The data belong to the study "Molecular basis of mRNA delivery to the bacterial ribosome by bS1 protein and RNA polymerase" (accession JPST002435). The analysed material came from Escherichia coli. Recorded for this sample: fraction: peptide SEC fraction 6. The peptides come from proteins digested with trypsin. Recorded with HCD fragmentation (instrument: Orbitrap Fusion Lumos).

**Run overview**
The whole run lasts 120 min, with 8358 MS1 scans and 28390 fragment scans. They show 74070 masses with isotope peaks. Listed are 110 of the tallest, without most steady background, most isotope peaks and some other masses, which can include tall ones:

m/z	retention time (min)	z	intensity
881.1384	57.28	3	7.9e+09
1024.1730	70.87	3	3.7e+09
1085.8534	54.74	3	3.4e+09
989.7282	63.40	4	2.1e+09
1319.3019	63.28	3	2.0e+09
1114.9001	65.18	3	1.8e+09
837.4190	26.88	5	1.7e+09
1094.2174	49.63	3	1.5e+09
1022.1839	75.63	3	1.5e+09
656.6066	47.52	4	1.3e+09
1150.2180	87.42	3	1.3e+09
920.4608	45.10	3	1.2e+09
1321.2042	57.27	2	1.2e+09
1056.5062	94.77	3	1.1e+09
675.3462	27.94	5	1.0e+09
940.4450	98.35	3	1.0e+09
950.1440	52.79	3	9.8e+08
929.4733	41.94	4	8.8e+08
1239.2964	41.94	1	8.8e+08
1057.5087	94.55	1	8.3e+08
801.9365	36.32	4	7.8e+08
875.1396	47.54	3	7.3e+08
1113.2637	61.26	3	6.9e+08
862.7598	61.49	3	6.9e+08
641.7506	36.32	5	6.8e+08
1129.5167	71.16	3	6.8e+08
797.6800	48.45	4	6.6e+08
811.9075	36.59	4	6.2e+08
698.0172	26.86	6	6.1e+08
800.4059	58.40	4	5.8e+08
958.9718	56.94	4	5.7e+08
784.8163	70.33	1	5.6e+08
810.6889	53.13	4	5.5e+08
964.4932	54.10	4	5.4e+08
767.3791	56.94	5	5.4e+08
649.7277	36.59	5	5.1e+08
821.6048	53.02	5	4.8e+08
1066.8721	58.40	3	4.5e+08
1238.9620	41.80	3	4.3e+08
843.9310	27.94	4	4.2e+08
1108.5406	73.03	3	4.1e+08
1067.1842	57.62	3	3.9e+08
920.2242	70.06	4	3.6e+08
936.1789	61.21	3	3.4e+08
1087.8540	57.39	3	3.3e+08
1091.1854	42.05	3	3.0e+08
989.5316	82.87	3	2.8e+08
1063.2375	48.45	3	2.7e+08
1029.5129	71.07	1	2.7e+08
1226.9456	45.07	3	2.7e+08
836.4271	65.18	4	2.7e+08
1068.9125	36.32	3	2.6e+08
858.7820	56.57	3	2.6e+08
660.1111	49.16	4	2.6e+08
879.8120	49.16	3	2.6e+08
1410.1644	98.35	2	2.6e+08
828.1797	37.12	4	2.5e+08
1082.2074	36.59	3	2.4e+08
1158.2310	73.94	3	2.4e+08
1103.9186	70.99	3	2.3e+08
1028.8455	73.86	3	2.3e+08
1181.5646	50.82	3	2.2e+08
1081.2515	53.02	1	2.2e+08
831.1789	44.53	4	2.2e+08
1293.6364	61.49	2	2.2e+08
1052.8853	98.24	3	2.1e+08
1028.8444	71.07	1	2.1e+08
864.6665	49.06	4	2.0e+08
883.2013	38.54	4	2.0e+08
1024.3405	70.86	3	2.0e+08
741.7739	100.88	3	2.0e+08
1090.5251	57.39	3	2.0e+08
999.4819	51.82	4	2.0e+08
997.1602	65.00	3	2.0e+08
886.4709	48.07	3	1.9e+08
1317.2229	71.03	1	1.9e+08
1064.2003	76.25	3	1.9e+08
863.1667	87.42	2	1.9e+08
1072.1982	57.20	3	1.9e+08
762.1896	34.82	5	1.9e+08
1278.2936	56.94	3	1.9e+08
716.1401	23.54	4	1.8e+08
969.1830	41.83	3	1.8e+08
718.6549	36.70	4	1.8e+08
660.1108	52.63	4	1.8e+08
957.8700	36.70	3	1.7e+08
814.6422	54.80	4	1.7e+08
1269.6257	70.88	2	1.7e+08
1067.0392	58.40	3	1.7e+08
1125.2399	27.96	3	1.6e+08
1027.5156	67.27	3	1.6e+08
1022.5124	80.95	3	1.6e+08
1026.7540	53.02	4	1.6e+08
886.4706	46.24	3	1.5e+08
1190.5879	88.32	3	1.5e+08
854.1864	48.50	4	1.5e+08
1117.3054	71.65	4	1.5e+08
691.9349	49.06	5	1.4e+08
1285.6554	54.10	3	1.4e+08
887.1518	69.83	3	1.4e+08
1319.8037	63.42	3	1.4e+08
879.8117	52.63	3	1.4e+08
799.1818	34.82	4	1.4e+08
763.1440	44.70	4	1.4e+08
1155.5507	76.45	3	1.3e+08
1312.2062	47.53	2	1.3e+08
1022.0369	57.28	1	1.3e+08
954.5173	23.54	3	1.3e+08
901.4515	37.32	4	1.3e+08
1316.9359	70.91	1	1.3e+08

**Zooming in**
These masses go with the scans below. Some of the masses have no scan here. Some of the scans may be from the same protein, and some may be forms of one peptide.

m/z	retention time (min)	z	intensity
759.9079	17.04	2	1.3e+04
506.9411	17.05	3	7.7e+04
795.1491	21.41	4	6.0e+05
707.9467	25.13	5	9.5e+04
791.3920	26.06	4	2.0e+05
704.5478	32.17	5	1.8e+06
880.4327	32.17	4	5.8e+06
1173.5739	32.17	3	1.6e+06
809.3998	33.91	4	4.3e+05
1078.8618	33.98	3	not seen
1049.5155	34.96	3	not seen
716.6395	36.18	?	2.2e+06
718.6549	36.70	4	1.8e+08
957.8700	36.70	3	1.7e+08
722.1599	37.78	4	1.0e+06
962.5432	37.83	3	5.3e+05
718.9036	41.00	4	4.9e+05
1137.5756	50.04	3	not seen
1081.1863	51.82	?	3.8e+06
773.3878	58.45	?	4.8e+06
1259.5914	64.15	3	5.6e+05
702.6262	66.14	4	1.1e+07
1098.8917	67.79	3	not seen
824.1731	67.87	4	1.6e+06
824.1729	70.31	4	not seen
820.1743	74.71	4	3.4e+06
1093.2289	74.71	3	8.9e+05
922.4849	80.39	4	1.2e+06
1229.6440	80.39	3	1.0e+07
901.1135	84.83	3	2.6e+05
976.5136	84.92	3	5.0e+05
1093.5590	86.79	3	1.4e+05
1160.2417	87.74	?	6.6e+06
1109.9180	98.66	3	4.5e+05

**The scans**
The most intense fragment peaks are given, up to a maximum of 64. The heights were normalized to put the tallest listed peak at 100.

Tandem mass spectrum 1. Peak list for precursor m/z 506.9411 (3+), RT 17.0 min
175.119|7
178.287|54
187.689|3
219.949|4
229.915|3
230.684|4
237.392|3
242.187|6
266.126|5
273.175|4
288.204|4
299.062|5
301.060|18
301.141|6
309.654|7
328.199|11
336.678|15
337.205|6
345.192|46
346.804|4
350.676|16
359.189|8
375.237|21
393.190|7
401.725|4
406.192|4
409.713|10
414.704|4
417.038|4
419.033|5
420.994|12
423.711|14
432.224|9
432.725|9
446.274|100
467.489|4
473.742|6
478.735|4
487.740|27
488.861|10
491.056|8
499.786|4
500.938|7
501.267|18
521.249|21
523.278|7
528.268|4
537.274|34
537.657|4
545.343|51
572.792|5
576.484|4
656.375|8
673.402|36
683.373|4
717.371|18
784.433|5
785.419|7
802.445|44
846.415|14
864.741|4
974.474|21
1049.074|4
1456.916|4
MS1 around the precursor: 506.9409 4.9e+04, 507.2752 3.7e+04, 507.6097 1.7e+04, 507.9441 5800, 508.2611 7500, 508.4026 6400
Proposed sequence: GPTHQPVEQVASLR (confident, 99%)
Ion assignments: {"y1": 175.119, "y2": 288.204, "y3": 375.237, "y4": 446.274, "y5": 545.343, "y5^2": 273.175, "y6": 673.402, "y6^2": 337.205, "y7": 802.445, "y7^2": 401.725, "y9^2": 499.786, "b4": 393.190, "b5": 521.249, "b6^2": 309.654, "b7": 717.371, "b7^2": 359.189, "b8": 846.415, "b8^2": 423.711, "b9": 974.474, "b9^2": 487.740, "b10^2": 537.274, "b11^2": 572.792, "y6-NH3": 656.375, "y6-H2O^2": 328.199, "y7-H2O": 784.433, "y7-NH3": 785.419, "b6-NH3^2": 301.141, "b7-NH3^2": 350.676, "b8-H2O^2": 414.704, "b9-H2O^2": 478.735, "b10-H2O^2": 528.268, "p-H2O^3": 500.938, "p-NH3^3": 501.267, "internal-HQ": 266.126}

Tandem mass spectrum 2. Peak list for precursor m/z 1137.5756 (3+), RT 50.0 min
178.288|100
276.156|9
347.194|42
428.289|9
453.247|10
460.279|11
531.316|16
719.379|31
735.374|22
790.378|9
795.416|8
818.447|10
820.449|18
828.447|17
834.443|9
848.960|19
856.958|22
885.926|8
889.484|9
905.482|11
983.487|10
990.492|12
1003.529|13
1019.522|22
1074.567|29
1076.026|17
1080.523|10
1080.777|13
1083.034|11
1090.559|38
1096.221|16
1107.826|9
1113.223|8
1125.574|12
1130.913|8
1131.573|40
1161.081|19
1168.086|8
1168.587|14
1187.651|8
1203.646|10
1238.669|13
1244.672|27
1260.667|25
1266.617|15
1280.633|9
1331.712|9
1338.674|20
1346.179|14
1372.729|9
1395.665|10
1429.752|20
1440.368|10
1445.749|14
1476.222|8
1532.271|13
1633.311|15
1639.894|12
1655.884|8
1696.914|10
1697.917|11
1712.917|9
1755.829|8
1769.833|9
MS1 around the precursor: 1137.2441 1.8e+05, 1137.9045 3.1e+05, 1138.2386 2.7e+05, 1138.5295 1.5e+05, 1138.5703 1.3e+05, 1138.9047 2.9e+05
Proposed sequence: TPGHPEVGYTAGVETTTGPLGQGIANAVGM(+15.99)AIAEK (fairly confident, 90%)
Ion assignments: {"y2": 276.156, "y3": 347.194, "y4": 460.279, "y5": 531.316, "y7": 735.374, "y8": 834.443, "y9": 905.482, "y9^2": 453.247, "y10": 1019.522, "y11": 1090.559, "y12": 1203.646, "y13": 1260.667, "y15": 1445.749, "y17": 1655.884, "y17^2": 828.447, "y18": 1712.917, "y18^2": 856.958, "b13": 1266.617, "b14": 1395.665, "b18": 1755.829, "b20^2": 983.487, "b22^2": 1076.026, "b24^2": 1161.081, "b28^2": 1338.674, "b31^2": 1476.222, "b16-H2O^2": 790.378, "b27-NH3^2": 1280.633, "p-H2O^3": 1131.573}

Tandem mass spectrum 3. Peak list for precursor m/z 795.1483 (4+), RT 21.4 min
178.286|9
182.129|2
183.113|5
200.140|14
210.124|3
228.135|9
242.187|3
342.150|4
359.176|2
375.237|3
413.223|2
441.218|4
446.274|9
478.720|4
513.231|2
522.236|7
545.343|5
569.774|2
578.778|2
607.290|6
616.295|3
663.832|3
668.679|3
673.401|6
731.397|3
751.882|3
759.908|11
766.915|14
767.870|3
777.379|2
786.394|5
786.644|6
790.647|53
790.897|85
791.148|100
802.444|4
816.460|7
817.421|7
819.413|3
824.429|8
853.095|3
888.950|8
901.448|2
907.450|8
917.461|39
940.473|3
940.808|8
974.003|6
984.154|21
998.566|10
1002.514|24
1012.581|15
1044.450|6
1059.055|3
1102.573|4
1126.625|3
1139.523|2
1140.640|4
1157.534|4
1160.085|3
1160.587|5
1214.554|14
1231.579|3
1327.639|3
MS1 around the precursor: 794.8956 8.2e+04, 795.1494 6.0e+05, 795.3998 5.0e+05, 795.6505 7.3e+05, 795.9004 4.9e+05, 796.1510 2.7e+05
Proposed sequence: QVMVYTHDSIGLGE(+14.02)DGPTHQPVEQVASLR (tentative, 40%); QVMVYTHDSIGLGEDGPTHQPVE(+14.02)QVASLR (doubtful, 25%); QVMVYTHDSIGLGED(+14.02)GPTHQPVEQVASLR (doubtful, 20%)
These differ only in where the modification sits.
Ion assignments (best match): {"y3": 375.237, "y4": 446.274, "y5": 545.343, "y6": 673.401, "y7": 802.444, "y9": 998.566, "y10": 1126.625, "y13^2": 731.397, "y14^2": 759.908, "y15^2": 817.421, "y16^2": 888.950, "y17^2": 917.461, "y18^2": 974.003, "y19^2": 1002.514, "y19^3": 668.679, "y20^2": 1059.055, "y21^2": 1102.573, "y22^2": 1160.085, "y23^3": 819.413, "y24^3": 853.095, "y25^3": 907.450, "y26^3": 940.473, "y27^3": 984.154, "b2": 228.135, "b3": 359.176, "b11": 1231.579, "b11^2": 616.295, "b2-H2O": 210.124, "b3-NH3": 342.150, "b4-NH3": 441.218, "b8-H2O^2": 478.720, "b9-NH3": 1044.450, "b9-H2O^2": 522.236, "b10-NH3": 1157.534, "b10-H2O^2": 578.778, "b11-NH3": 1214.554, "b11-H2O^2": 607.290, "b12-NH3": 1327.639, "b12-H2O^2": 663.832, "a2": 200.140, "p-H2O^4": 790.647, "p-NH3^4": 790.897, "p-NH3^4 13C": 791.148, "y26^3 13C": 940.808, "y22^2 13C": 1160.587}

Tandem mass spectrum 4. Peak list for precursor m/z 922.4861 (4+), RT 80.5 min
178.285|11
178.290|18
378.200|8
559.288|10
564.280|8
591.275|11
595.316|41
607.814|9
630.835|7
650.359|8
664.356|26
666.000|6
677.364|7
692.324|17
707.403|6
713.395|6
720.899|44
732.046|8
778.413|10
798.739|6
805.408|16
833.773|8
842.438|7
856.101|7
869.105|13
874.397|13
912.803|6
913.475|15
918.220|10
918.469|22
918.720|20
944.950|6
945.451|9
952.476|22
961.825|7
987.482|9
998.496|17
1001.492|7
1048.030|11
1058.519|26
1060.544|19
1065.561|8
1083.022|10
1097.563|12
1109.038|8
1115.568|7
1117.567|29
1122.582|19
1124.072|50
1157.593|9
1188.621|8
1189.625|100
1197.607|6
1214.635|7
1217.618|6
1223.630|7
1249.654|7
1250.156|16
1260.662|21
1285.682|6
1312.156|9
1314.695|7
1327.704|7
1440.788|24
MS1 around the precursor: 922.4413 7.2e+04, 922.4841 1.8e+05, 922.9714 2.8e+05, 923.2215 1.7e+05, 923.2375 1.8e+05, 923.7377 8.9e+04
Proposed sequence: KASQNAIEAFGPLLPEFLGGSADLAPSNLTLWSGSK (fairly confident, 90%)
Ion assignments: {"y4": 378.200, "y5": 564.280, "y6": 677.364, "y7": 778.413, "y11": 1189.625, "y11^2": 595.316, "y12": 1260.662, "y12^2": 630.835, "y22^2": 1124.072, "y25^2": 1285.682, "b7": 713.395, "b8": 842.438, "b9": 913.475, "b10": 1060.544, "b11": 1117.567, "b11^2": 559.288, "b12^2": 607.814, "b13": 1327.704, "b13^2": 664.356, "b14": 1440.788, "b14^2": 720.899, "b23^2": 1157.593, "b25^2": 1249.654, "y22-NH3^2": 1115.568, "p-NH3^4": 918.220, "p-NH3^4 13C": 918.469, "p-NH3^4 13C2": 918.720, "b25^2 13C": 1250.156}

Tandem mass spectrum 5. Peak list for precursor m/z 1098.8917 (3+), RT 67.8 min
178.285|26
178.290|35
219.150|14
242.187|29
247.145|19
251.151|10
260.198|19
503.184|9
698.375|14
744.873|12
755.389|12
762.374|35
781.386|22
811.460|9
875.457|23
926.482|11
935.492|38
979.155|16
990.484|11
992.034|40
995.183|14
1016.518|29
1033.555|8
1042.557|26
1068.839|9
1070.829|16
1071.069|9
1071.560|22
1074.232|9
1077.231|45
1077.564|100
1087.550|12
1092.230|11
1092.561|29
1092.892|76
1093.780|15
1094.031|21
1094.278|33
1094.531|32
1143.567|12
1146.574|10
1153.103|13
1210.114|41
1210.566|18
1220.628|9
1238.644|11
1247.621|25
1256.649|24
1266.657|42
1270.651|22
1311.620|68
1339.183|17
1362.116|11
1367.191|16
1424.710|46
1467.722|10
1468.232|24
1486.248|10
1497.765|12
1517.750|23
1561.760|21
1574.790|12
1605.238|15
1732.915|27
Proposed sequence: FVLSNGHGSMLIYSLLHLTGYDLPM(+15.99)EELK as its M+1 isotope (confident, 98%)
Ion assignments: {"y2": 260.198, "y6": 762.374, "y7": 875.457, "y8": 990.484, "y10": 1210.566, "y11": 1311.620, "y12": 1424.710, "y13": 1561.760, "y13^2": 781.386, "y24^2": 1367.191, "y26^2": 1467.722, "y27^3": 1016.518, "b2": 247.145, "b7": 755.389, "b11": 1143.567, "b12": 1256.649, "b16": 1732.915, "b17^2": 935.492, "b18^2": 992.034, "b19^2": 1042.557, "b20^2": 1071.069, "b22^2": 1210.114, "b23^2": 1266.657, "b27^2": 1517.750, "y2-H2O": 242.187, "y6-CH4SO": 698.375, "y7-CH4SO": 811.460, "y10-CH4SO": 1146.574, "y11-CH4SO": 1247.621, "y13-CH4SO": 1497.765, "b12-H2O": 1238.644, "b14-H2O^2": 744.873, "b17-H2O^2": 926.482, "b19-H2O^2": 1033.555, "a2": 219.150, "p-CH4SO^3": 1077.231, "p-H2O^3": 1092.561, "p-NH3^3": 1092.892, "internal-LH": 251.151, "internal-PM(+15.99)EE": 503.184, "p-CH4SO^3 13C": 1077.564, "y26^2 13C": 1468.232}

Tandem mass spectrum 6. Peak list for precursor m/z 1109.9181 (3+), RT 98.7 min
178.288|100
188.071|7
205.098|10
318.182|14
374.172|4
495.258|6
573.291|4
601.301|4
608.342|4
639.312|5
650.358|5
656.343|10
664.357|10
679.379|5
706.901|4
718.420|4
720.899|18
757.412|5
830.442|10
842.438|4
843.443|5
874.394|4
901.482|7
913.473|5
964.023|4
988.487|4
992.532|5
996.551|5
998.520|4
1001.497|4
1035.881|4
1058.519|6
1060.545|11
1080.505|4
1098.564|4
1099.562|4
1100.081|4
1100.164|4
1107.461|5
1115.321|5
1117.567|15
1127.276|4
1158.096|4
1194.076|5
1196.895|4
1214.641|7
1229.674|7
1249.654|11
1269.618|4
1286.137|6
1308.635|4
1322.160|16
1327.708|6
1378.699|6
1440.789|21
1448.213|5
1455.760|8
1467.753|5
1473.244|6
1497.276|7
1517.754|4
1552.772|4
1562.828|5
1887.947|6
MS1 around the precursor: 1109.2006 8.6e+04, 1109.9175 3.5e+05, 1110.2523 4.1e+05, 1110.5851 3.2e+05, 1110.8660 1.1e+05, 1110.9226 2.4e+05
Relative to scan 4, this peptide measures about 359.18 Da lighter. Shared peaks include that scan's b9, b10, b11, b13, b13^2, b14, b14^2 and b25^2. Shifted by that mass: that scan's y5 to 205.098 (y1 here), y6 to 318.182 (y2 here), y11 to 830.442 (y7 here), y12 to 901.482 (y8 here).
Proposed sequence: KASQNAIEAFGPLLPEFLGGSADLAPSNLTLW (fairly confident, 90%)
Ion assignments: {"y1": 205.098, "y2": 318.182, "y7": 830.442, "y8": 901.482, "y18": 1887.947, "b8": 842.438, "b9": 913.473, "b10": 1060.545, "b11": 1117.567, "b13": 1327.708, "b13^2": 664.357, "b14": 1440.789, "b14^2": 720.899, "b18^2": 964.023, "b19^2": 992.532, "b22^2": 1100.081, "b25^2": 1249.654, "y9-H2O": 996.551, "b11-H2O": 1099.562, "b30-NH3^2": 1497.276, "internal-PEF": 374.172, "internal-PEFLGG": 601.301}

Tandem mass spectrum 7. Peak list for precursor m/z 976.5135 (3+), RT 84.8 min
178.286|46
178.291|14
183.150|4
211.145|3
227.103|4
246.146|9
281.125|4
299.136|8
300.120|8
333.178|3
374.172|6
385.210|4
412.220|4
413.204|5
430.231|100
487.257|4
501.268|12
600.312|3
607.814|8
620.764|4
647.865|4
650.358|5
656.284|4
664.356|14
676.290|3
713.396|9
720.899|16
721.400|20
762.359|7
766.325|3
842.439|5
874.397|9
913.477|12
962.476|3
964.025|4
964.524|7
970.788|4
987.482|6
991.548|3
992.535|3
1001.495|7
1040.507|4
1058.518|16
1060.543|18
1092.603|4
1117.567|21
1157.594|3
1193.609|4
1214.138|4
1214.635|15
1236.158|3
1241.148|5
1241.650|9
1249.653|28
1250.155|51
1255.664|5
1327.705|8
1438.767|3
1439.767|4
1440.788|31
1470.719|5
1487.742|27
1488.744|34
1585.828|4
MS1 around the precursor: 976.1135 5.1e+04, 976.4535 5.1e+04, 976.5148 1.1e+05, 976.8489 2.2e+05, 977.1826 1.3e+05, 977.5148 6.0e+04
Relative to scan 6, this peptide measures about 400.21 Da lighter. Shared peaks include scan 6's b11, b13, b13^2, b14, b14^2, b18^2, b19^2 and b25^2. Shifted by that mass: scan 6's y7 to 430.231 (y4 here), y8 to 501.268 (y5 here), y18 to 1487.742 (y15 here).
Proposed sequence: KASQNAIEAFGPLLPEFLGGSADLAPSNL (confident, 99%)
Ion assignments: {"y2": 246.146, "y3": 333.178, "y4": 430.231, "y5": 501.268, "y11": 1001.495, "y15": 1487.742, "b6": 600.312, "b7": 713.396, "b8": 842.439, "b9": 913.477, "b10": 1060.543, "b11": 1117.567, "b12^2": 607.814, "b13": 1327.705, "b13^2": 664.356, "b14": 1440.788, "b14^2": 720.899, "b18^2": 964.025, "b19^2": 992.535, "b23^2": 1157.594, "b24^2": 1214.138, "b25^2": 1249.653, "y4-H2O": 412.220, "y4-NH3": 413.204, "y15-NH3": 1470.719, "b25-NH3^2": 1241.148, "internal-PL-CO": 183.150, "internal-PL": 211.145, "internal-PE": 227.103, "internal-PSN-H2O": 281.125, "internal-PSN": 299.136, "internal-PEF": 374.172, "internal-AIEA": 385.210, "internal-LPEF": 487.257, "b14^2 13C": 721.400, "b18^2 13C": 964.524, "b25-NH3^2 13C": 1241.650, "b25^2 13C": 1250.155, "y15 13C": 1488.744}

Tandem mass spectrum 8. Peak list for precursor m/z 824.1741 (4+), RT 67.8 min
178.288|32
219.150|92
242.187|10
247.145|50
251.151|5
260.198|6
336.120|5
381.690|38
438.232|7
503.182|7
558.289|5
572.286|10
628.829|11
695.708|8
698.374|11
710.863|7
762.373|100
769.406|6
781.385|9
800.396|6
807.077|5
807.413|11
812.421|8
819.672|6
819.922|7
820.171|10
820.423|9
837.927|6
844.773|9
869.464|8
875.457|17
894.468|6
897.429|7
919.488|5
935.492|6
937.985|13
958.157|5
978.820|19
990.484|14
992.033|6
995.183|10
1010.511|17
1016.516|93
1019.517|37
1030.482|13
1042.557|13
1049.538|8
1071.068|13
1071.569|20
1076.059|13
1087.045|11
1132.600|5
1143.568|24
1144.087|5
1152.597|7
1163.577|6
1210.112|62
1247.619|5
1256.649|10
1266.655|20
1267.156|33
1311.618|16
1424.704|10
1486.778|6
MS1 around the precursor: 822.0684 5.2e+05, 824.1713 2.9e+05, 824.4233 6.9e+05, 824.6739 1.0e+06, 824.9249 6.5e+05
Proposed sequence: FVLSNGHGSMLIYSLLHLTGYDLPM(+15.99)EELK (confident, 99%)
Ion assignments: {"y2": 260.198, "y6": 762.373, "y6^2": 381.690, "y7": 875.457, "y7^2": 438.232, "y8": 990.484, "y11": 1311.618, "y12": 1424.704, "y13^2": 781.385, "y14^2": 837.927, "y15^2": 894.468, "y16^2": 937.985, "y17^2": 1019.517, "y18^2": 1076.059, "y19^2": 1132.600, "y26^3": 978.820, "y27^3": 1016.516, "y28^3": 1049.538, "b2": 247.145, "b10": 1030.482, "b11": 1143.568, "b11^2": 572.286, "b12": 1256.649, "b12^2": 628.829, "b17^2": 935.492, "b18^2": 992.033, "b19^2": 1042.557, "b20^2": 1071.068, "b21^2": 1152.597, "b22^2": 1210.112, "b22^3": 807.077, "b23^2": 1266.655, "b23^3": 844.773, "y2-H2O": 242.187, "y6-CH4SO": 698.374, "y11-CH4SO": 1247.619, "y17-H2O^2": 1010.511, "b21-NH3^2": 1144.087, "a2": 219.150, "p-H2O^4": 819.672, "p-NH3^4": 819.922, "internal-LH": 251.151, "internal-GYD": 336.120, "internal-PM(+15.99)EE": 503.182, "b22^3 13C": 807.413, "p-NH3^4 13C": 820.171, "p-NH3^4 13C2": 820.423, "b20^2 13C": 1071.569, "b23^2 13C": 1267.156}

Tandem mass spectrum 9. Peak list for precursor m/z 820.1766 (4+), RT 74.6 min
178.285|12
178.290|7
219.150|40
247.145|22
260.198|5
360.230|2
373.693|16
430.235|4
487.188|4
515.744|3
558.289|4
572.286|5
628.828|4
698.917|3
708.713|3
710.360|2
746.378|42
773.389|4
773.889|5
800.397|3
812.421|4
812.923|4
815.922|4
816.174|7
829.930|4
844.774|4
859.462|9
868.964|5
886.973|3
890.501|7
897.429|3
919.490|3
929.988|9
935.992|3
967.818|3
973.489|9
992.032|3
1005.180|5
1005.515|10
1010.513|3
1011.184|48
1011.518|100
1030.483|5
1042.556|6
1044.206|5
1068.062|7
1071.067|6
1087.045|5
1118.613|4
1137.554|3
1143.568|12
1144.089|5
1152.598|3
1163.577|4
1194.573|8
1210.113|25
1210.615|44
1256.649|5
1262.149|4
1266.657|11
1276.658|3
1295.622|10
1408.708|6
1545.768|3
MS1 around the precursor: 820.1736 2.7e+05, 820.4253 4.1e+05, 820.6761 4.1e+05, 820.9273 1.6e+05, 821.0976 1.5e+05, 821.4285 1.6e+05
Against scan 8, this peptide measures about 15.99 Da lighter. Shared peaks include that scan's b18^2, b19^2, b20^2, b21^2, b22^2, b23^2, b23^3 and y2. Shifted by that mass, divided by the ion's charge: that scan's y6 to 746.378, y6^2 to 373.693, y7 to 859.462, y7^2 to 430.235, y11 to 1295.622.
Proposed sequence: FVLSNGHGSMLIYSLLHLTGYDLPMEELK (confident, 99%)
Ion assignments: {"y2": 260.198, "y6": 746.378, "y6^2": 373.693, "y7": 859.462, "y7^2": 430.235, "y9": 1137.554, "y10": 1194.573, "y11": 1295.622, "y12": 1408.708, "y13": 1545.768, "y13^2": 773.389, "y14^2": 829.930, "y16^2": 929.988, "y17^2": 1011.518, "y18^2": 1068.062, "y22^2": 1262.149, "y26^3": 973.489, "y27^3": 1011.184, "y28^3": 1044.206, "b2": 247.145, "b3": 360.230, "b10": 1030.483, "b10^2": 515.744, "b11": 1143.568, "b11^2": 572.286, "b12": 1256.649, "b12^2": 628.828, "b13^2": 710.360, "b18^2": 992.032, "b19^2": 1042.556, "b20^2": 1071.067, "b21^2": 1152.598, "b22^2": 1210.113, "b23^2": 1266.657, "b23^3": 844.774, "b21-NH3^2": 1144.089, "a2": 219.150, "p-NH3^4": 815.922, "internal-PMEE": 487.188, "y13^2 13C": 773.889, "p-NH3^4 13C": 816.174, "b22^2 13C": 1210.615}

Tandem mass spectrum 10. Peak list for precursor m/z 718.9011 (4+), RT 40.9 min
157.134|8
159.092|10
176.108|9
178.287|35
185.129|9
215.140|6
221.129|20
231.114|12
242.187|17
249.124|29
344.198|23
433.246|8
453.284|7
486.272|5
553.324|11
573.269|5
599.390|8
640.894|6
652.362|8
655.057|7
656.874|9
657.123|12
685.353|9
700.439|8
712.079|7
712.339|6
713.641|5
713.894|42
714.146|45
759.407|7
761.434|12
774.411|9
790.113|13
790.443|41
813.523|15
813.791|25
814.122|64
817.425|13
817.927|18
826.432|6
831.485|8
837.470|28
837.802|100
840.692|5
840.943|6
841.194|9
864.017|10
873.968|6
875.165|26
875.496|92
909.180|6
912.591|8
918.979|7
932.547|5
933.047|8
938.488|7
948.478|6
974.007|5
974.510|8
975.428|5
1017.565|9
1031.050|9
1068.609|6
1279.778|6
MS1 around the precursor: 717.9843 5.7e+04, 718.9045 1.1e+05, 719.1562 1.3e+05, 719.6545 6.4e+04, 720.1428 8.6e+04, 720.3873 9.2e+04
Proposed sequence: FTIAASFGN(+0.98)VHGVYKPGNVVLTPTILR (leaning, 80%); FTIAASFGNVHGVYKPGNVVLTPTILR as its M+1 isotope (doubtful, 10%)
Either deamidation, or the instrument picked a heavier isotope.
Ion assignments (best match): {"y5": 599.390, "y6": 700.439, "y7": 813.523, "y8": 912.591, "y12": 1279.778, "y16^2": 864.017, "y17^2": 932.547, "y18^3": 655.057, "y21^3": 761.434, "y22^3": 790.443, "y23^3": 814.122, "y24^3": 837.802, "y25^3": 875.496, "y25^4": 656.874, "y26^3": 909.180, "b2": 249.124, "b4": 433.246, "b2-H2O": 231.114, "b3-H2O": 344.198, "b5-H2O": 486.272, "a2": 221.129, "internal-IA-CO": 157.134, "internal-IA": 185.129, "internal-TI": 215.140, "y25^4 13C": 657.123, "y17^2 13C": 933.047}

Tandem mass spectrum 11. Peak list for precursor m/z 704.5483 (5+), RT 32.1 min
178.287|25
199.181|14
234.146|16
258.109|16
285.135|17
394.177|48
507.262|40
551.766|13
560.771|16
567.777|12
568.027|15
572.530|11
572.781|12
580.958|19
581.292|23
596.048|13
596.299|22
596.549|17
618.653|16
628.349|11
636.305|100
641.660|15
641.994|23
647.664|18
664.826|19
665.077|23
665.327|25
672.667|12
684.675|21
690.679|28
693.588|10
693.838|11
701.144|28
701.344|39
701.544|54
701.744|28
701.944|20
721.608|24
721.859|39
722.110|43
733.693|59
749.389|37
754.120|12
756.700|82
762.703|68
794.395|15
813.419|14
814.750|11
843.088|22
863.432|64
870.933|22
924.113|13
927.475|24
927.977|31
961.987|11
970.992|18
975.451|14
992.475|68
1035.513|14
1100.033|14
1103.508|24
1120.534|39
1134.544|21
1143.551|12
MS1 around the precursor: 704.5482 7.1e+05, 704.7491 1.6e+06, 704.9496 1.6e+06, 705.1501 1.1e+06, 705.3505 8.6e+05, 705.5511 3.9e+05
Proposed sequence: HFAATGKPLFSSHMIDLSEESLQENIEIC(+57.02)SK (confident, 99%)
Ion assignments: {"y2": 234.146, "y3": 394.177, "y4": 507.262, "y5": 636.305, "y6": 749.389, "y7": 863.432, "y8": 992.475, "y9": 1120.534, "y9^2": 560.771, "b2": 285.135, "b15^2": 813.419, "b16^2": 870.933, "b16^3": 580.958, "b17^2": 927.475, "b17^3": 618.653, "b18^2": 970.992, "b18^3": 647.664, "b19^2": 1035.513, "b19^3": 690.679, "b20^2": 1100.033, "b20^3": 733.693, "b21^2": 1143.551, "b21^3": 762.703, "b23^3": 843.088, "b25^3": 924.113, "y8-NH3": 975.451, "y9-NH3": 1103.508, "y9-H2O^2": 551.766, "b18-H2O^2": 961.987, "b21-H2O^2": 1134.544, "p-NH3^5": 701.144, "internal-QE": 258.109, "b16^3 13C": 581.292, "p-NH3^5 13C": 701.344, "p-NH3^5 13C2": 701.544, "p-NH3^5 13C3": 701.744, "b17^2 13C": 927.977}

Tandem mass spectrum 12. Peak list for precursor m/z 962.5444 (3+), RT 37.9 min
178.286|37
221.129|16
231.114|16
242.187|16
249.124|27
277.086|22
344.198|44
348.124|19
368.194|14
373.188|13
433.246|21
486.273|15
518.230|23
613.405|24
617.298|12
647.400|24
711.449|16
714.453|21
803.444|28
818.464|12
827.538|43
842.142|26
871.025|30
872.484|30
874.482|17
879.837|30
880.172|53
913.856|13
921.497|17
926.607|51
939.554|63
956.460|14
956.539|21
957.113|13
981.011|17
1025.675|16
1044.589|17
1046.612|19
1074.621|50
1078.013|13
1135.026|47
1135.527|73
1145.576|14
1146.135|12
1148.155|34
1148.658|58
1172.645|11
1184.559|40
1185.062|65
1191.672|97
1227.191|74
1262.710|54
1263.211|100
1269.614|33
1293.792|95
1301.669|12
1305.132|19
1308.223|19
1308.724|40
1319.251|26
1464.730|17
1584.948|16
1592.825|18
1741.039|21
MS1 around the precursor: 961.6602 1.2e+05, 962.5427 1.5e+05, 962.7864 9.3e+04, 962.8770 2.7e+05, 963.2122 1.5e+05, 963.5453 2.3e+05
Proposed sequence: FTIAASFGNVHGVYKPGNVVLTPTILR(+14.02) (fairly confident, 85%)
Ion assignments: {"y5": 613.405, "y6": 714.453, "y7": 827.538, "y8": 926.607, "y9": 1025.675, "y12": 1293.792, "y12^2": 647.400, "y13^2": 711.449, "y14": 1584.948, "y16": 1741.039, "y16^2": 871.025, "y17^2": 939.554, "y20^2": 1074.621, "y21^2": 1148.155, "y22^2": 1191.672, "y23^2": 1227.191, "y24^2": 1262.710, "y24^3": 842.142, "y25^2": 1319.251, "y25^3": 879.837, "b2": 249.124, "b4": 433.246, "b11": 1145.576, "b13": 1301.669, "b14": 1464.730, "b15": 1592.825, "b2-H2O": 231.114, "b3-H2O": 344.198, "b5-H2O": 486.273, "a2": 221.129, "p-H2O^3": 956.539, "internal-PGNV": 368.194, "y25^3 13C": 880.172, "y21^2 13C": 1148.658, "y24^2 13C": 1263.211}

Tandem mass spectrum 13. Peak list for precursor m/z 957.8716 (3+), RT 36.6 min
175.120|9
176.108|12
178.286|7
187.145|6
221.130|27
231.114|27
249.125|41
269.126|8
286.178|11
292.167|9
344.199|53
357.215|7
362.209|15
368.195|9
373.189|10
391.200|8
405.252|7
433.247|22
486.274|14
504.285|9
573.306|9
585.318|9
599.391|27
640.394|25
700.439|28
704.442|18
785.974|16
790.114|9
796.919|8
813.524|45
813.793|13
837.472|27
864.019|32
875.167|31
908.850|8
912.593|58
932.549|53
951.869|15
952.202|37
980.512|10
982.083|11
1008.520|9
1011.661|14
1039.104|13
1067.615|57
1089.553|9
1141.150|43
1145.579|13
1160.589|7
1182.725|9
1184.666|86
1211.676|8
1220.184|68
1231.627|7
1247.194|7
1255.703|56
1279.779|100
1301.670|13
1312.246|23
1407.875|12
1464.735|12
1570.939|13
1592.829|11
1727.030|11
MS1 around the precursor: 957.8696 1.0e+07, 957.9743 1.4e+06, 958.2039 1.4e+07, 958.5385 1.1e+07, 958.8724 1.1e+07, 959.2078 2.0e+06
Compared with scan 12, the neutral mass is about 14.02 Da lighter. Recurring here: that scan's b2, b4, b11, b13, b14 and b15. Moved by the same mass: that scan's y5 to 599.391, y6 to 700.439, y7 to 813.524, y8 to 912.593, y9 to 1011.661.
Proposed sequence: FTIAASFGNVHGVYKPGNVVLTPTILR (confident, 99%)
Ion assignments: {"y1": 175.120, "y5": 599.391, "y6": 700.439, "y7": 813.524, "y8": 912.593, "y9": 1011.661, "y11": 1182.725, "y12": 1279.779, "y12^2": 640.394, "y13": 1407.875, "y13^2": 704.442, "y14": 1570.939, "y14^2": 785.974, "y16": 1727.030, "y16^2": 864.019, "y17^2": 932.549, "y18^2": 982.083, "y19^2": 1039.104, "y20^2": 1067.615, "y21^2": 1141.150, "y22^2": 1184.666, "y23^2": 1220.184, "y24^2": 1255.703, "y24^3": 837.472, "y25^2": 1312.246, "y25^3": 875.167, "y26^3": 908.850, "b2": 249.125, "b3": 362.209, "b4": 433.247, "b5": 504.285, "b10": 1008.520, "b11": 1145.579, "b13": 1301.670, "b14": 1464.735, "b15": 1592.829, "b15^2": 796.919, "b19^2": 980.512, "y23-NH3^2": 1211.676, "y24-NH3^2": 1247.194, "b2-H2O": 231.114, "b3-H2O": 344.199, "b5-H2O": 486.274, "b6-H2O": 573.306, "a2": 221.130, "a4": 405.252, "p-H2O^3": 951.869, "p-NH3^3": 952.202, "internal-PGN": 269.126, "internal-TIA": 286.178, "internal-YK": 292.167, "internal-TIAA": 357.215, "internal-PGNV": 368.195}

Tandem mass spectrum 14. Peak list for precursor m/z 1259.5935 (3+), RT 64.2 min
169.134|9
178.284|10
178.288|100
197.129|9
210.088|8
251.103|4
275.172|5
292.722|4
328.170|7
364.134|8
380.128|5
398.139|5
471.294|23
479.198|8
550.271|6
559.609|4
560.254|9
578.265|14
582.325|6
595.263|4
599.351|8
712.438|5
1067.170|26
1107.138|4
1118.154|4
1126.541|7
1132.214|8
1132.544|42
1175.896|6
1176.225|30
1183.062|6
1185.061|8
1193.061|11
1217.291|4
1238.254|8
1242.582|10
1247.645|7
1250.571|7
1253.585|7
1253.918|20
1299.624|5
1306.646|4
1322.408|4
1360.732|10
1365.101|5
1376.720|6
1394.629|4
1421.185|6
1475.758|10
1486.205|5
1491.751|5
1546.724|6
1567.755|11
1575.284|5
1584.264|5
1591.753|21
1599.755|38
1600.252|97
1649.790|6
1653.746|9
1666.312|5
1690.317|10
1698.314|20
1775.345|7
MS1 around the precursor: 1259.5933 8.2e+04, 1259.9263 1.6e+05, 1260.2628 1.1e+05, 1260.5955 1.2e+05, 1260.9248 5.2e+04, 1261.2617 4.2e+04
Proposed sequence: unassigned

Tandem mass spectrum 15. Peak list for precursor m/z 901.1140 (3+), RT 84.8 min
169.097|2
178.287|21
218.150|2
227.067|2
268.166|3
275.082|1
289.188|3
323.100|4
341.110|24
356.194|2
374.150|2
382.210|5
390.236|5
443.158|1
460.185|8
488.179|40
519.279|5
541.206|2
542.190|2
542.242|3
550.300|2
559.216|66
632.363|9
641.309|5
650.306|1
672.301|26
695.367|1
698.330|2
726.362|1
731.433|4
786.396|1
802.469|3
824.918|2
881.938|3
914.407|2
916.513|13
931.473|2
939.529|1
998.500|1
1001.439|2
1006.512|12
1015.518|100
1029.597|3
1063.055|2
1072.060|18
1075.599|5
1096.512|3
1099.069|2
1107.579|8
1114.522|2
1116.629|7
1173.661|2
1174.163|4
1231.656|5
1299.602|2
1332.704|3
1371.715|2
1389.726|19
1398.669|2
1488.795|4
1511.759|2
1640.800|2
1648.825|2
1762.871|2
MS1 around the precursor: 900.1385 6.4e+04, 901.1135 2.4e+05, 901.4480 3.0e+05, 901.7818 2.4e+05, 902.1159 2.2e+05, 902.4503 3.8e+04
Proposed sequence: EN(-17.03)NFALPAVNC(+57.02)VGTDSINAVLETAAK (tentative, 55%); ENN(-17.03)FALPAVNC(+57.02)VGTDSINAVLETAAK (doubtful, 20%)
These differ only in where the modification sits.
Ion assignments (best match): {"y2": 218.150, "y3": 289.188, "y4": 390.236, "y5": 519.279, "y6": 632.363, "y7": 731.433, "y8": 802.469, "y9": 916.513, "y10": 1029.597, "y11": 1116.629, "y12": 1231.656, "y13": 1332.704, "y14": 1389.726, "y14^2": 695.367, "y15": 1488.795, "y16": 1648.825, "y16^2": 824.918, "y17": 1762.871, "y17^2": 881.938, "y18^2": 931.473, "y20^2": 1015.518, "y21^2": 1072.060, "y22^2": 1107.579, "b2": 227.067, "b3": 341.110, "b4": 488.179, "b5": 559.216, "b6": 672.301, "y11-NH3^2": 550.300, "y14-H2O": 1371.715, "y20-H2O^2": 1006.512, "y21-H2O^2": 1063.055, "y22-NH3^2": 1099.069, "b3-H2O": 323.100, "b5-H2O": 541.206, "b5-NH3": 542.190, "a4": 460.185, "internal-PA": 169.097, "internal-PAV": 268.166, "internal-NC(+57.02)": 275.082, "internal-VNC(+57.02)": 374.150, "internal-PAVN": 382.210, "internal-PAVNC(+57.02)": 542.242, "internal-PAVNC(+57.02)V": 641.309}

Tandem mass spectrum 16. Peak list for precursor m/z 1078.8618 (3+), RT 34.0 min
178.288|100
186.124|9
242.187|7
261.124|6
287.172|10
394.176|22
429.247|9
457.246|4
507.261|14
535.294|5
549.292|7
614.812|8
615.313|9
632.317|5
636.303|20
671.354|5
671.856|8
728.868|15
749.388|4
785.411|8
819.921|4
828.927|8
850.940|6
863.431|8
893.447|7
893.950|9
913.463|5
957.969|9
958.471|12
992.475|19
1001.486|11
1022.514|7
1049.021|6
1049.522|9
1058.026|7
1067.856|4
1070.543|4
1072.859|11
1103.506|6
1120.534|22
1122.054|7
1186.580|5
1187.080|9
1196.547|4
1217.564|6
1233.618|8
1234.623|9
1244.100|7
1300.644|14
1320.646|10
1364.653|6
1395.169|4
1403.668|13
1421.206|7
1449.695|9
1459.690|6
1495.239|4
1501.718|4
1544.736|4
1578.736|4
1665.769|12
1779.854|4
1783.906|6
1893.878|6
Relative to scan 11, the neutral mass is about 284.14 Da lighter. Recurring here: that scan's y3, y4, y5, y6, y7, y8 and y9. Shifted by that mass, divided by the ion's charge: scan 11's b15^2 to 671.354 (b13^2 here), b16^2 to 728.868 (b14^2 here), b17^2 to 785.411 (b15^2 here), b18^2 to 828.927 (b16^2 here), b19^2 to 893.447 (b17^2 here).
Proposed sequence: AATGKPLFSSHMIDLSEESLQENIEIC(+57.02)SK (confident, 99%)
Ion assignments: {"y3": 394.176, "y4": 507.261, "y5": 636.303, "y6": 749.388, "y7": 863.431, "y8": 992.475, "y9": 1120.534, "y10": 1233.618, "y11": 1320.646, "y12": 1449.695, "y13": 1578.736, "y14": 1665.769, "y16": 1893.878, "y24^2": 1403.668, "b5": 429.247, "b11^2": 549.292, "b12^2": 614.812, "b13^2": 671.354, "b14^2": 728.868, "b15^2": 785.411, "b16^2": 828.927, "b17^2": 893.447, "b18^2": 957.969, "b19^2": 1001.486, "b20^2": 1058.026, "b21^2": 1122.054, "b22^2": 1186.580, "b25^2": 1364.653, "b26^2": 1421.206, "b28^2": 1544.736, "y9-NH3": 1103.506, "y24-NH3^2": 1395.169, "b16-H2O^2": 819.921, "b20-H2O^2": 1049.021, "b20-NH3^2": 1049.522, "p-H2O^3": 1072.859, "internal-GK": 186.124, "internal-TGK": 287.172, "b12^2 13C": 615.313, "b13^2 13C": 671.856, "b17^2 13C": 893.950, "b18^2 13C": 958.471, "b22^2 13C": 1187.080, "y10 13C": 1234.623}

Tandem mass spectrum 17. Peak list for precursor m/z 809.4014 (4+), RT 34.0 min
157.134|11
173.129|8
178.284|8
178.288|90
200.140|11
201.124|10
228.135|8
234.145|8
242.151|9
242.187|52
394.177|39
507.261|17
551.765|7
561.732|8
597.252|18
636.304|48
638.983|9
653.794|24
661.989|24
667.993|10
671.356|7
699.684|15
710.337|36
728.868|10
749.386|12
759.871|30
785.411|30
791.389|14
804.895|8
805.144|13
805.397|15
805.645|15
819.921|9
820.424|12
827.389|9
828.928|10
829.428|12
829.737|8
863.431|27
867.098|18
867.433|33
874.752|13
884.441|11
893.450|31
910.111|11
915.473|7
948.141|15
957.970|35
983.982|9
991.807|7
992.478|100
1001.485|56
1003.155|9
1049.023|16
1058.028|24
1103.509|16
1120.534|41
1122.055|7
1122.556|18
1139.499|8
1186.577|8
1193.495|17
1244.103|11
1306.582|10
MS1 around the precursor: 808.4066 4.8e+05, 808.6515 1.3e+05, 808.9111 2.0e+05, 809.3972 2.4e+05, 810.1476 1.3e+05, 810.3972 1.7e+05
The same neutral mass as scan 16, at another charge and at about the same time. The peaks in common include scan 16's b22^2, y3, y4, y5, y6, y7, y8 and y9.
Proposed sequence: AATGKPLFSSHMIDLSEESLQENIEIC(+57.02)SK (confident, 99%)
Ion assignments: {"y2": 234.145, "y3": 394.177, "y4": 507.261, "y5": 636.304, "y6": 749.386, "y7": 863.431, "y8": 992.478, "y9": 1120.534, "b13^2": 671.356, "b14^2": 728.868, "b15^2": 785.411, "b16^2": 828.928, "b17^2": 893.450, "b18^2": 957.970, "b18^3": 638.983, "b19^2": 1001.485, "b19^3": 667.993, "b20^2": 1058.028, "b21^2": 1122.055, "b22^2": 1186.577, "b22^3": 791.389, "b24^3": 867.098, "b25^3": 910.111, "y9-NH3": 1103.509, "y9-H2O^2": 551.765, "b16-H2O^2": 819.921, "b17-H2O^2": 884.441, "b20-H2O^2": 1049.023, "p-H2O^4": 804.895, "p-NH3^4": 805.144, "internal-LS-CO": 173.129, "internal-NI-CO": 200.140, "internal-LS": 201.124, "internal-NI": 228.135, "internal-LQ": 242.151, "p-NH3^4 13C": 805.397, "p-NH3^4 13C2": 805.645, "b16-H2O^2 13C": 820.424, "b16^2 13C": 829.428, "b24^3 13C": 867.433, "b21^2 13C": 1122.556}

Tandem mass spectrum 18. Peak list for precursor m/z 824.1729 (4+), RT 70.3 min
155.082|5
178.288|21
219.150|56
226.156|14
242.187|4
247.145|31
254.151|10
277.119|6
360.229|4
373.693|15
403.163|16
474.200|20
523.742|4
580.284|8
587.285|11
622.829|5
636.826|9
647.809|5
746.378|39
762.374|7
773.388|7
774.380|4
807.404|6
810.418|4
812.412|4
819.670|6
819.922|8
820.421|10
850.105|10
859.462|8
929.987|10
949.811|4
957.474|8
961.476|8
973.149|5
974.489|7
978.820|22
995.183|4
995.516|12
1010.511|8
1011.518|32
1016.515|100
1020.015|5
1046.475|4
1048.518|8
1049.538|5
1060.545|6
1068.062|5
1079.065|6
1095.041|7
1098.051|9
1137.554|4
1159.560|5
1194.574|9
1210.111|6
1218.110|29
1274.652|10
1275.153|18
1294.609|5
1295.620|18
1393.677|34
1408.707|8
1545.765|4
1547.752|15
Same precursor as scan 8, but 3 min later. A modification may sit on another residue here, which would move the fragments between the two sites. The peaks in common include that scan's b2, y26^3, y27^3 and y28^3.
Proposed sequence: FVLSNGHGSM(+15.99)LIYSLLHLTGYDLPMEELK (confident, 99%)
Ion assignments: {"y6": 746.378, "y6^2": 373.693, "y7": 859.462, "y8": 974.489, "y9": 1137.554, "y10": 1194.574, "y11": 1295.620, "y12": 1408.707, "y13": 1545.765, "y13^2": 773.388, "y16^2": 929.987, "y17^2": 1011.518, "y18^2": 1068.062, "y25^3": 949.811, "y26^3": 978.820, "y27^3": 1016.515, "y28^3": 1049.538, "b2": 247.145, "b3": 360.229, "b8": 812.412, "b10": 1046.475, "b10^2": 523.742, "b11": 1159.560, "b11^2": 580.284, "b12^2": 636.826, "b20^2": 1079.065, "b22^2": 1218.110, "b23^2": 1274.652, "b23^3": 850.105, "y2-H2O": 242.187, "a2": 219.150, "p-H2O^4": 819.670, "p-NH3^4": 819.922, "b23^2 13C": 1275.153}

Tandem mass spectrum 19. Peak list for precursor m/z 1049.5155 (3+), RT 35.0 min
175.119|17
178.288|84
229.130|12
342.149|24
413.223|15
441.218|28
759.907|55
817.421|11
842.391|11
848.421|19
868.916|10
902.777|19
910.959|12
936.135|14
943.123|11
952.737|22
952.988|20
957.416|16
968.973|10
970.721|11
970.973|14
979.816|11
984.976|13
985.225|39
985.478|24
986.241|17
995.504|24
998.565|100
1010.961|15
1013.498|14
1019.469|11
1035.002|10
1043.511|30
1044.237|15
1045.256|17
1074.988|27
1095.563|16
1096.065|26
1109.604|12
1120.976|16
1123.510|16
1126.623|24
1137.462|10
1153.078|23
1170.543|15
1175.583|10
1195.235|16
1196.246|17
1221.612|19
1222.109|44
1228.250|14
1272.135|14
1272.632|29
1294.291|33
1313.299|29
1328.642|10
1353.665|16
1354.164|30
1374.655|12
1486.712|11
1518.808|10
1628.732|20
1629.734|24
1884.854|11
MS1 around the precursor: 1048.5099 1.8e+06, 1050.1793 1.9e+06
Proposed sequence: (-17.03)-QVMVYTHDSIGLGEDGPTHQPVEQVASLR (fairly confident, 90%)
Ion assignments: {"y1": 175.119, "y9": 998.565, "y10": 1126.623, "y14": 1518.808, "y14^2": 759.907, "y15^2": 817.421, "y19^2": 995.504, "y21^2": 1095.563, "y22^2": 1153.078, "y23^2": 1221.612, "y24^2": 1272.135, "y25^2": 1353.665, "b3": 342.149, "b4": 441.218, "b7": 842.391, "b8": 957.416, "b15": 1628.732, "b19^2": 1010.961, "b20^2": 1074.988, "b21^2": 1123.510, "b28^2": 1486.712, "y10-NH3": 1109.604, "a4": 413.223, "p-H2O^3": 1043.511, "y21^2 13C": 1096.065, "y23^2 13C": 1222.109, "y24^2 13C": 1272.632, "y25^2 13C": 1354.164, "b15 13C": 1629.734}

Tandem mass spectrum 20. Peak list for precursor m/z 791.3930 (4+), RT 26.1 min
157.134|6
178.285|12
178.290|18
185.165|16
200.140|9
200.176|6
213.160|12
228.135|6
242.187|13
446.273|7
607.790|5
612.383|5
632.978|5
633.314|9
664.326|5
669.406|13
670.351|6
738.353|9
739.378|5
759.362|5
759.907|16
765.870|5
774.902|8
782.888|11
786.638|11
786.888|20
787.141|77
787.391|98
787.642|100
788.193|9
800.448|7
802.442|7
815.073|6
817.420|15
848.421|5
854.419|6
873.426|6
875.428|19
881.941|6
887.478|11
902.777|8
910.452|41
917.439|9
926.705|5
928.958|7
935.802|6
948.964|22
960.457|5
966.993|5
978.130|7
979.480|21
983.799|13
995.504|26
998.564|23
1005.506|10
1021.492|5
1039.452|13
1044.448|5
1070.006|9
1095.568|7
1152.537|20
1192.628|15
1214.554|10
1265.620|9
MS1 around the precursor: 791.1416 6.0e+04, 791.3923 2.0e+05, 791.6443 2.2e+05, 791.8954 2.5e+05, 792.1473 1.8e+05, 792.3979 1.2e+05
Against scan 19, this peptide measures about 16.02 Da heavier. The peaks in common include scan 19's y9, y14^2, y15^2, y19^2 and y21^2.
Proposed sequence: (-17.03)-QVM(+15.99)VYTHDSIGLGEDGPTHQPVEQVASLR (fairly confident, 90%)
Ion assignments: {"y4": 446.273, "y7": 802.442, "y9": 998.564, "y14^2": 759.907, "y15^2": 817.420, "y16^2": 881.941, "y17^2": 910.452, "y18^2": 966.993, "y19^2": 995.504, "y21^2": 1095.568, "y24^3": 848.421, "y25^3": 902.777, "y26^3": 935.802, "y16-NH3^2": 873.426, "p-H2O^4": 786.888, "internal-GLG": 228.135}
Likely also present: VLAEMGHGDEIIFSDAHFPAHSMGPQVIR/4 at m/z 791.14, with b2 213.160, y5 612.383, y6 669.406, y7 800.448, y8 887.478, b10 1039.452, b11 1152.537, y11 1192.628, b12 1265.620

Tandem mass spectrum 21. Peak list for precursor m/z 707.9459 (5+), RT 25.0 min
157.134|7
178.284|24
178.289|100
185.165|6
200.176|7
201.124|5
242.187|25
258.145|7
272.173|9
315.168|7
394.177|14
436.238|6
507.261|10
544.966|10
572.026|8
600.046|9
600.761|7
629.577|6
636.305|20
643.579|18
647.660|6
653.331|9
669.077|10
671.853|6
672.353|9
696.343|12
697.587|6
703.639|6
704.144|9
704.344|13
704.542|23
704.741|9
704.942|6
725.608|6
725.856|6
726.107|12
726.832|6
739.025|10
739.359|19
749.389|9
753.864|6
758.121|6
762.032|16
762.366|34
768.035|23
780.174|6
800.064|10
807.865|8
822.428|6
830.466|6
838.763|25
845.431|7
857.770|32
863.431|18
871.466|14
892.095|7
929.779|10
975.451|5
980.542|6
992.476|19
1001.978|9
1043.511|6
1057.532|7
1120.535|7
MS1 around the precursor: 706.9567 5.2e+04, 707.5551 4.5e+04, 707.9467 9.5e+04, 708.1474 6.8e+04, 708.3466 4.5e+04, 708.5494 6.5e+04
Proposed sequence: HFAATGKPLFSSHM(+15.99)IDLSEESLQENIEIC(+57.02)SK as its M+1 isotope (fairly confident, 85%)
Ion assignments: {"y3": 394.177, "y4": 507.261, "y5": 636.305, "y6": 749.389, "y7": 863.431, "y8": 992.476, "y9": 1120.535, "b19^2": 1043.511, "b20^3": 739.025, "b21^3": 768.035, "y8-NH3": 975.451, "b7-NH3": 696.343, "p-H2O^5": 704.144, "p-NH3^5": 704.344, "p-NH3^5 13C": 704.542, "p-NH3^5 13C2": 704.741, "p-NH3^5 13C3": 704.942, "b20^3 13C": 739.359}

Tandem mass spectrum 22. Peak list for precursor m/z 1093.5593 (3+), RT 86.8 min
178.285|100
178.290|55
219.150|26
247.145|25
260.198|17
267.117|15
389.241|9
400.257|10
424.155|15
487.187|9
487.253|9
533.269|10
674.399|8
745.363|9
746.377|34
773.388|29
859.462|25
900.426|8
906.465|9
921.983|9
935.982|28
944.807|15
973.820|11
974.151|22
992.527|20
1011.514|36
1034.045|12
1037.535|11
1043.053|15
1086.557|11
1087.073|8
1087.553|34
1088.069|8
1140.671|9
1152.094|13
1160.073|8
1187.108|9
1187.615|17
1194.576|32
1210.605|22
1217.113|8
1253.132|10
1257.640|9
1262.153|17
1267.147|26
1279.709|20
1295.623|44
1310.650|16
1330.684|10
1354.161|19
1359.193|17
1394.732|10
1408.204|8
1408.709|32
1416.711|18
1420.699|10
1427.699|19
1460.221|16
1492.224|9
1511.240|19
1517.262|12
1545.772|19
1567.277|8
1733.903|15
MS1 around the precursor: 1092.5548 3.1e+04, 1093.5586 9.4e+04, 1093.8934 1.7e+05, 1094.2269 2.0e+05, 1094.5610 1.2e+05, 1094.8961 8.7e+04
Compared with scan 9, the neutral mass is about 0.98 Da heavier. Shared peaks include scan 9's y7, y10, y11, y12, y13, y13^2, y17^2 and y22^2. Moved by the same mass, divided by the ion's charge: that scan's b12 to 1257.640, b18^2 to 992.527, b19^2 to 1043.053, b22^2 to 1210.605, b23^2 to 1267.147.
Proposed sequence: FVLSN(+0.98)GHGSMLIYSLLHLTGYDLPMEELK (confident, 98%)
Ion assignments: {"y2": 260.198, "y3": 389.241, "y6": 746.377, "y7": 859.462, "y10": 1194.576, "y11": 1295.623, "y12": 1408.709, "y13": 1545.772, "y13^2": 773.388, "y17^2": 1011.514, "y22^2": 1262.153, "y23^2": 1330.684, "y24^2": 1359.193, "y25^2": 1416.711, "y26^2": 1460.221, "y26^3": 973.820, "b2": 247.145, "b9": 900.426, "b12": 1257.640, "b13": 1420.699, "b16": 1733.903, "b17^2": 935.982, "b18^2": 992.527, "b19^2": 1043.053, "b22^2": 1210.605, "b23^2": 1267.147, "y25-NH3^2": 1408.204, "b14-H2O^2": 745.363, "b19-H2O^2": 1034.045, "a2": 219.150, "p-H2O^3": 1087.553, "internal-PMEE": 487.187, "y26^3 13C": 974.151}

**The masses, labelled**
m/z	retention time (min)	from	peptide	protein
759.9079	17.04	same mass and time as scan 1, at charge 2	GPTHQPVEQVASLR	tktA
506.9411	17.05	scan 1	GPTHQPVEQVASLR	tktA
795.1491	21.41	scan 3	QVMVYTHDSIGLGE(+14.02)DGPTHQPVEQVASLR (site uncertain)	tktA
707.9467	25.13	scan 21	HFAATGKPLFSSHM(+15.99)IDLSEESLQENIEIC(+57.02)SK as its M+1 isotope	fbaA
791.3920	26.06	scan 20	(-17.03)-QVM(+15.99)VYTHDSIGLGEDGPTHQPVEQVASLR	tktA
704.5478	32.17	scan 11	HFAATGKPLFSSHMIDLSEESLQENIEIC(+57.02)SK	fbaA
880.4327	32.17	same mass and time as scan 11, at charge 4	HFAATGKPLFSSHMIDLSEESLQENIEIC(+57.02)SK	fbaA
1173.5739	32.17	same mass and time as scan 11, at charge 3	HFAATGKPLFSSHMIDLSEESLQENIEIC(+57.02)SK	fbaA
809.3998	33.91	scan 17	AATGKPLFSSHMIDLSEESLQENIEIC(+57.02)SK	fbaA
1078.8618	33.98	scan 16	AATGKPLFSSHMIDLSEESLQENIEIC(+57.02)SK	fbaA
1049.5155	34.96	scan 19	(-17.03)-QVMVYTHDSIGLGEDGPTHQPVEQVASLR	tktA
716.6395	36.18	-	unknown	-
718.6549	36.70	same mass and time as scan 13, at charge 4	FTIAASFGNVHGVYKPGNVVLTPTILR	fbaA
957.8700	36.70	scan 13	FTIAASFGNVHGVYKPGNVVLTPTILR	fbaA
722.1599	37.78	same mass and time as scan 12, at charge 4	FTIAASFGNVHGVYKPGNVVLTPTILR(+14.02)	fbaA
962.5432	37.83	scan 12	FTIAASFGNVHGVYKPGNVVLTPTILR(+14.02)	fbaA
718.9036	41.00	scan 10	FTIAASFGN(+0.98)VHGVYKPGNVVLTPTILR (uncertain)	fbaA
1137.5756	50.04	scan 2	TPGHPEVGYTAGVETTTGPLGQGIANAVGM(+15.99)AIAEK	tktA
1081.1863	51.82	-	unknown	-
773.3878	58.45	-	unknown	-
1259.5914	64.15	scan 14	unknown	-
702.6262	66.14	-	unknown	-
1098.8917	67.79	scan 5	FVLSNGHGSMLIYSLLHLTGYDLPM(+15.99)EELK as its M+1 isotope	tktA
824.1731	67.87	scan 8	FVLSNGHGSMLIYSLLHLTGYDLPM(+15.99)EELK	tktA
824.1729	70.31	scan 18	FVLSNGHGSM(+15.99)LIYSLLHLTGYDLPMEELK	tktA
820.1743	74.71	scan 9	FVLSNGHGSMLIYSLLHLTGYDLPMEELK	tktA
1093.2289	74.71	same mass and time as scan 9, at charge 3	FVLSNGHGSMLIYSLLHLTGYDLPMEELK	tktA
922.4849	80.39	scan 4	KASQNAIEAFGPLLPEFLGGSADLAPSNLTLWSGSK	tktA
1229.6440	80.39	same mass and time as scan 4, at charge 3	KASQNAIEAFGPLLPEFLGGSADLAPSNLTLWSGSK	tktA
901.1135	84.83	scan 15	EN(-17.03)NFALPAVNC(+57.02)VGTDSINAVLETAAK (uncertain)	fbaA, if the peptide is right
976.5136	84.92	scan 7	KASQNAIEAFGPLLPEFLGGSADLAPSNL	tktA
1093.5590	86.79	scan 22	FVLSN(+0.98)GHGSMLIYSLLHLTGYDLPMEELK	tktA
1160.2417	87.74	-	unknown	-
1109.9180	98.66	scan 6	KASQNAIEAFGPLLPEFLGGSADLAPSNLTLW	tktA

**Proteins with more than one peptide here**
- Scans 1, 2, 3, 4, 5, 6, 7, 8, 9, 18, 19, 20 and 22: 7 peptides of Transketolase 1 (tktA, P27302). These scans cover residues 60-88, 97-131, 359-394 and 455-483 of its 663 residues.
- Scans 10, 11, 12, 13, 16, 17 and 21: 3 peptides of Fructose-bisphosphate aldolase class 2 (fbaA, P0AB72). These scans cover residues 130-160 and 217-243 of its 359 residues. Scan 15 may belong here too.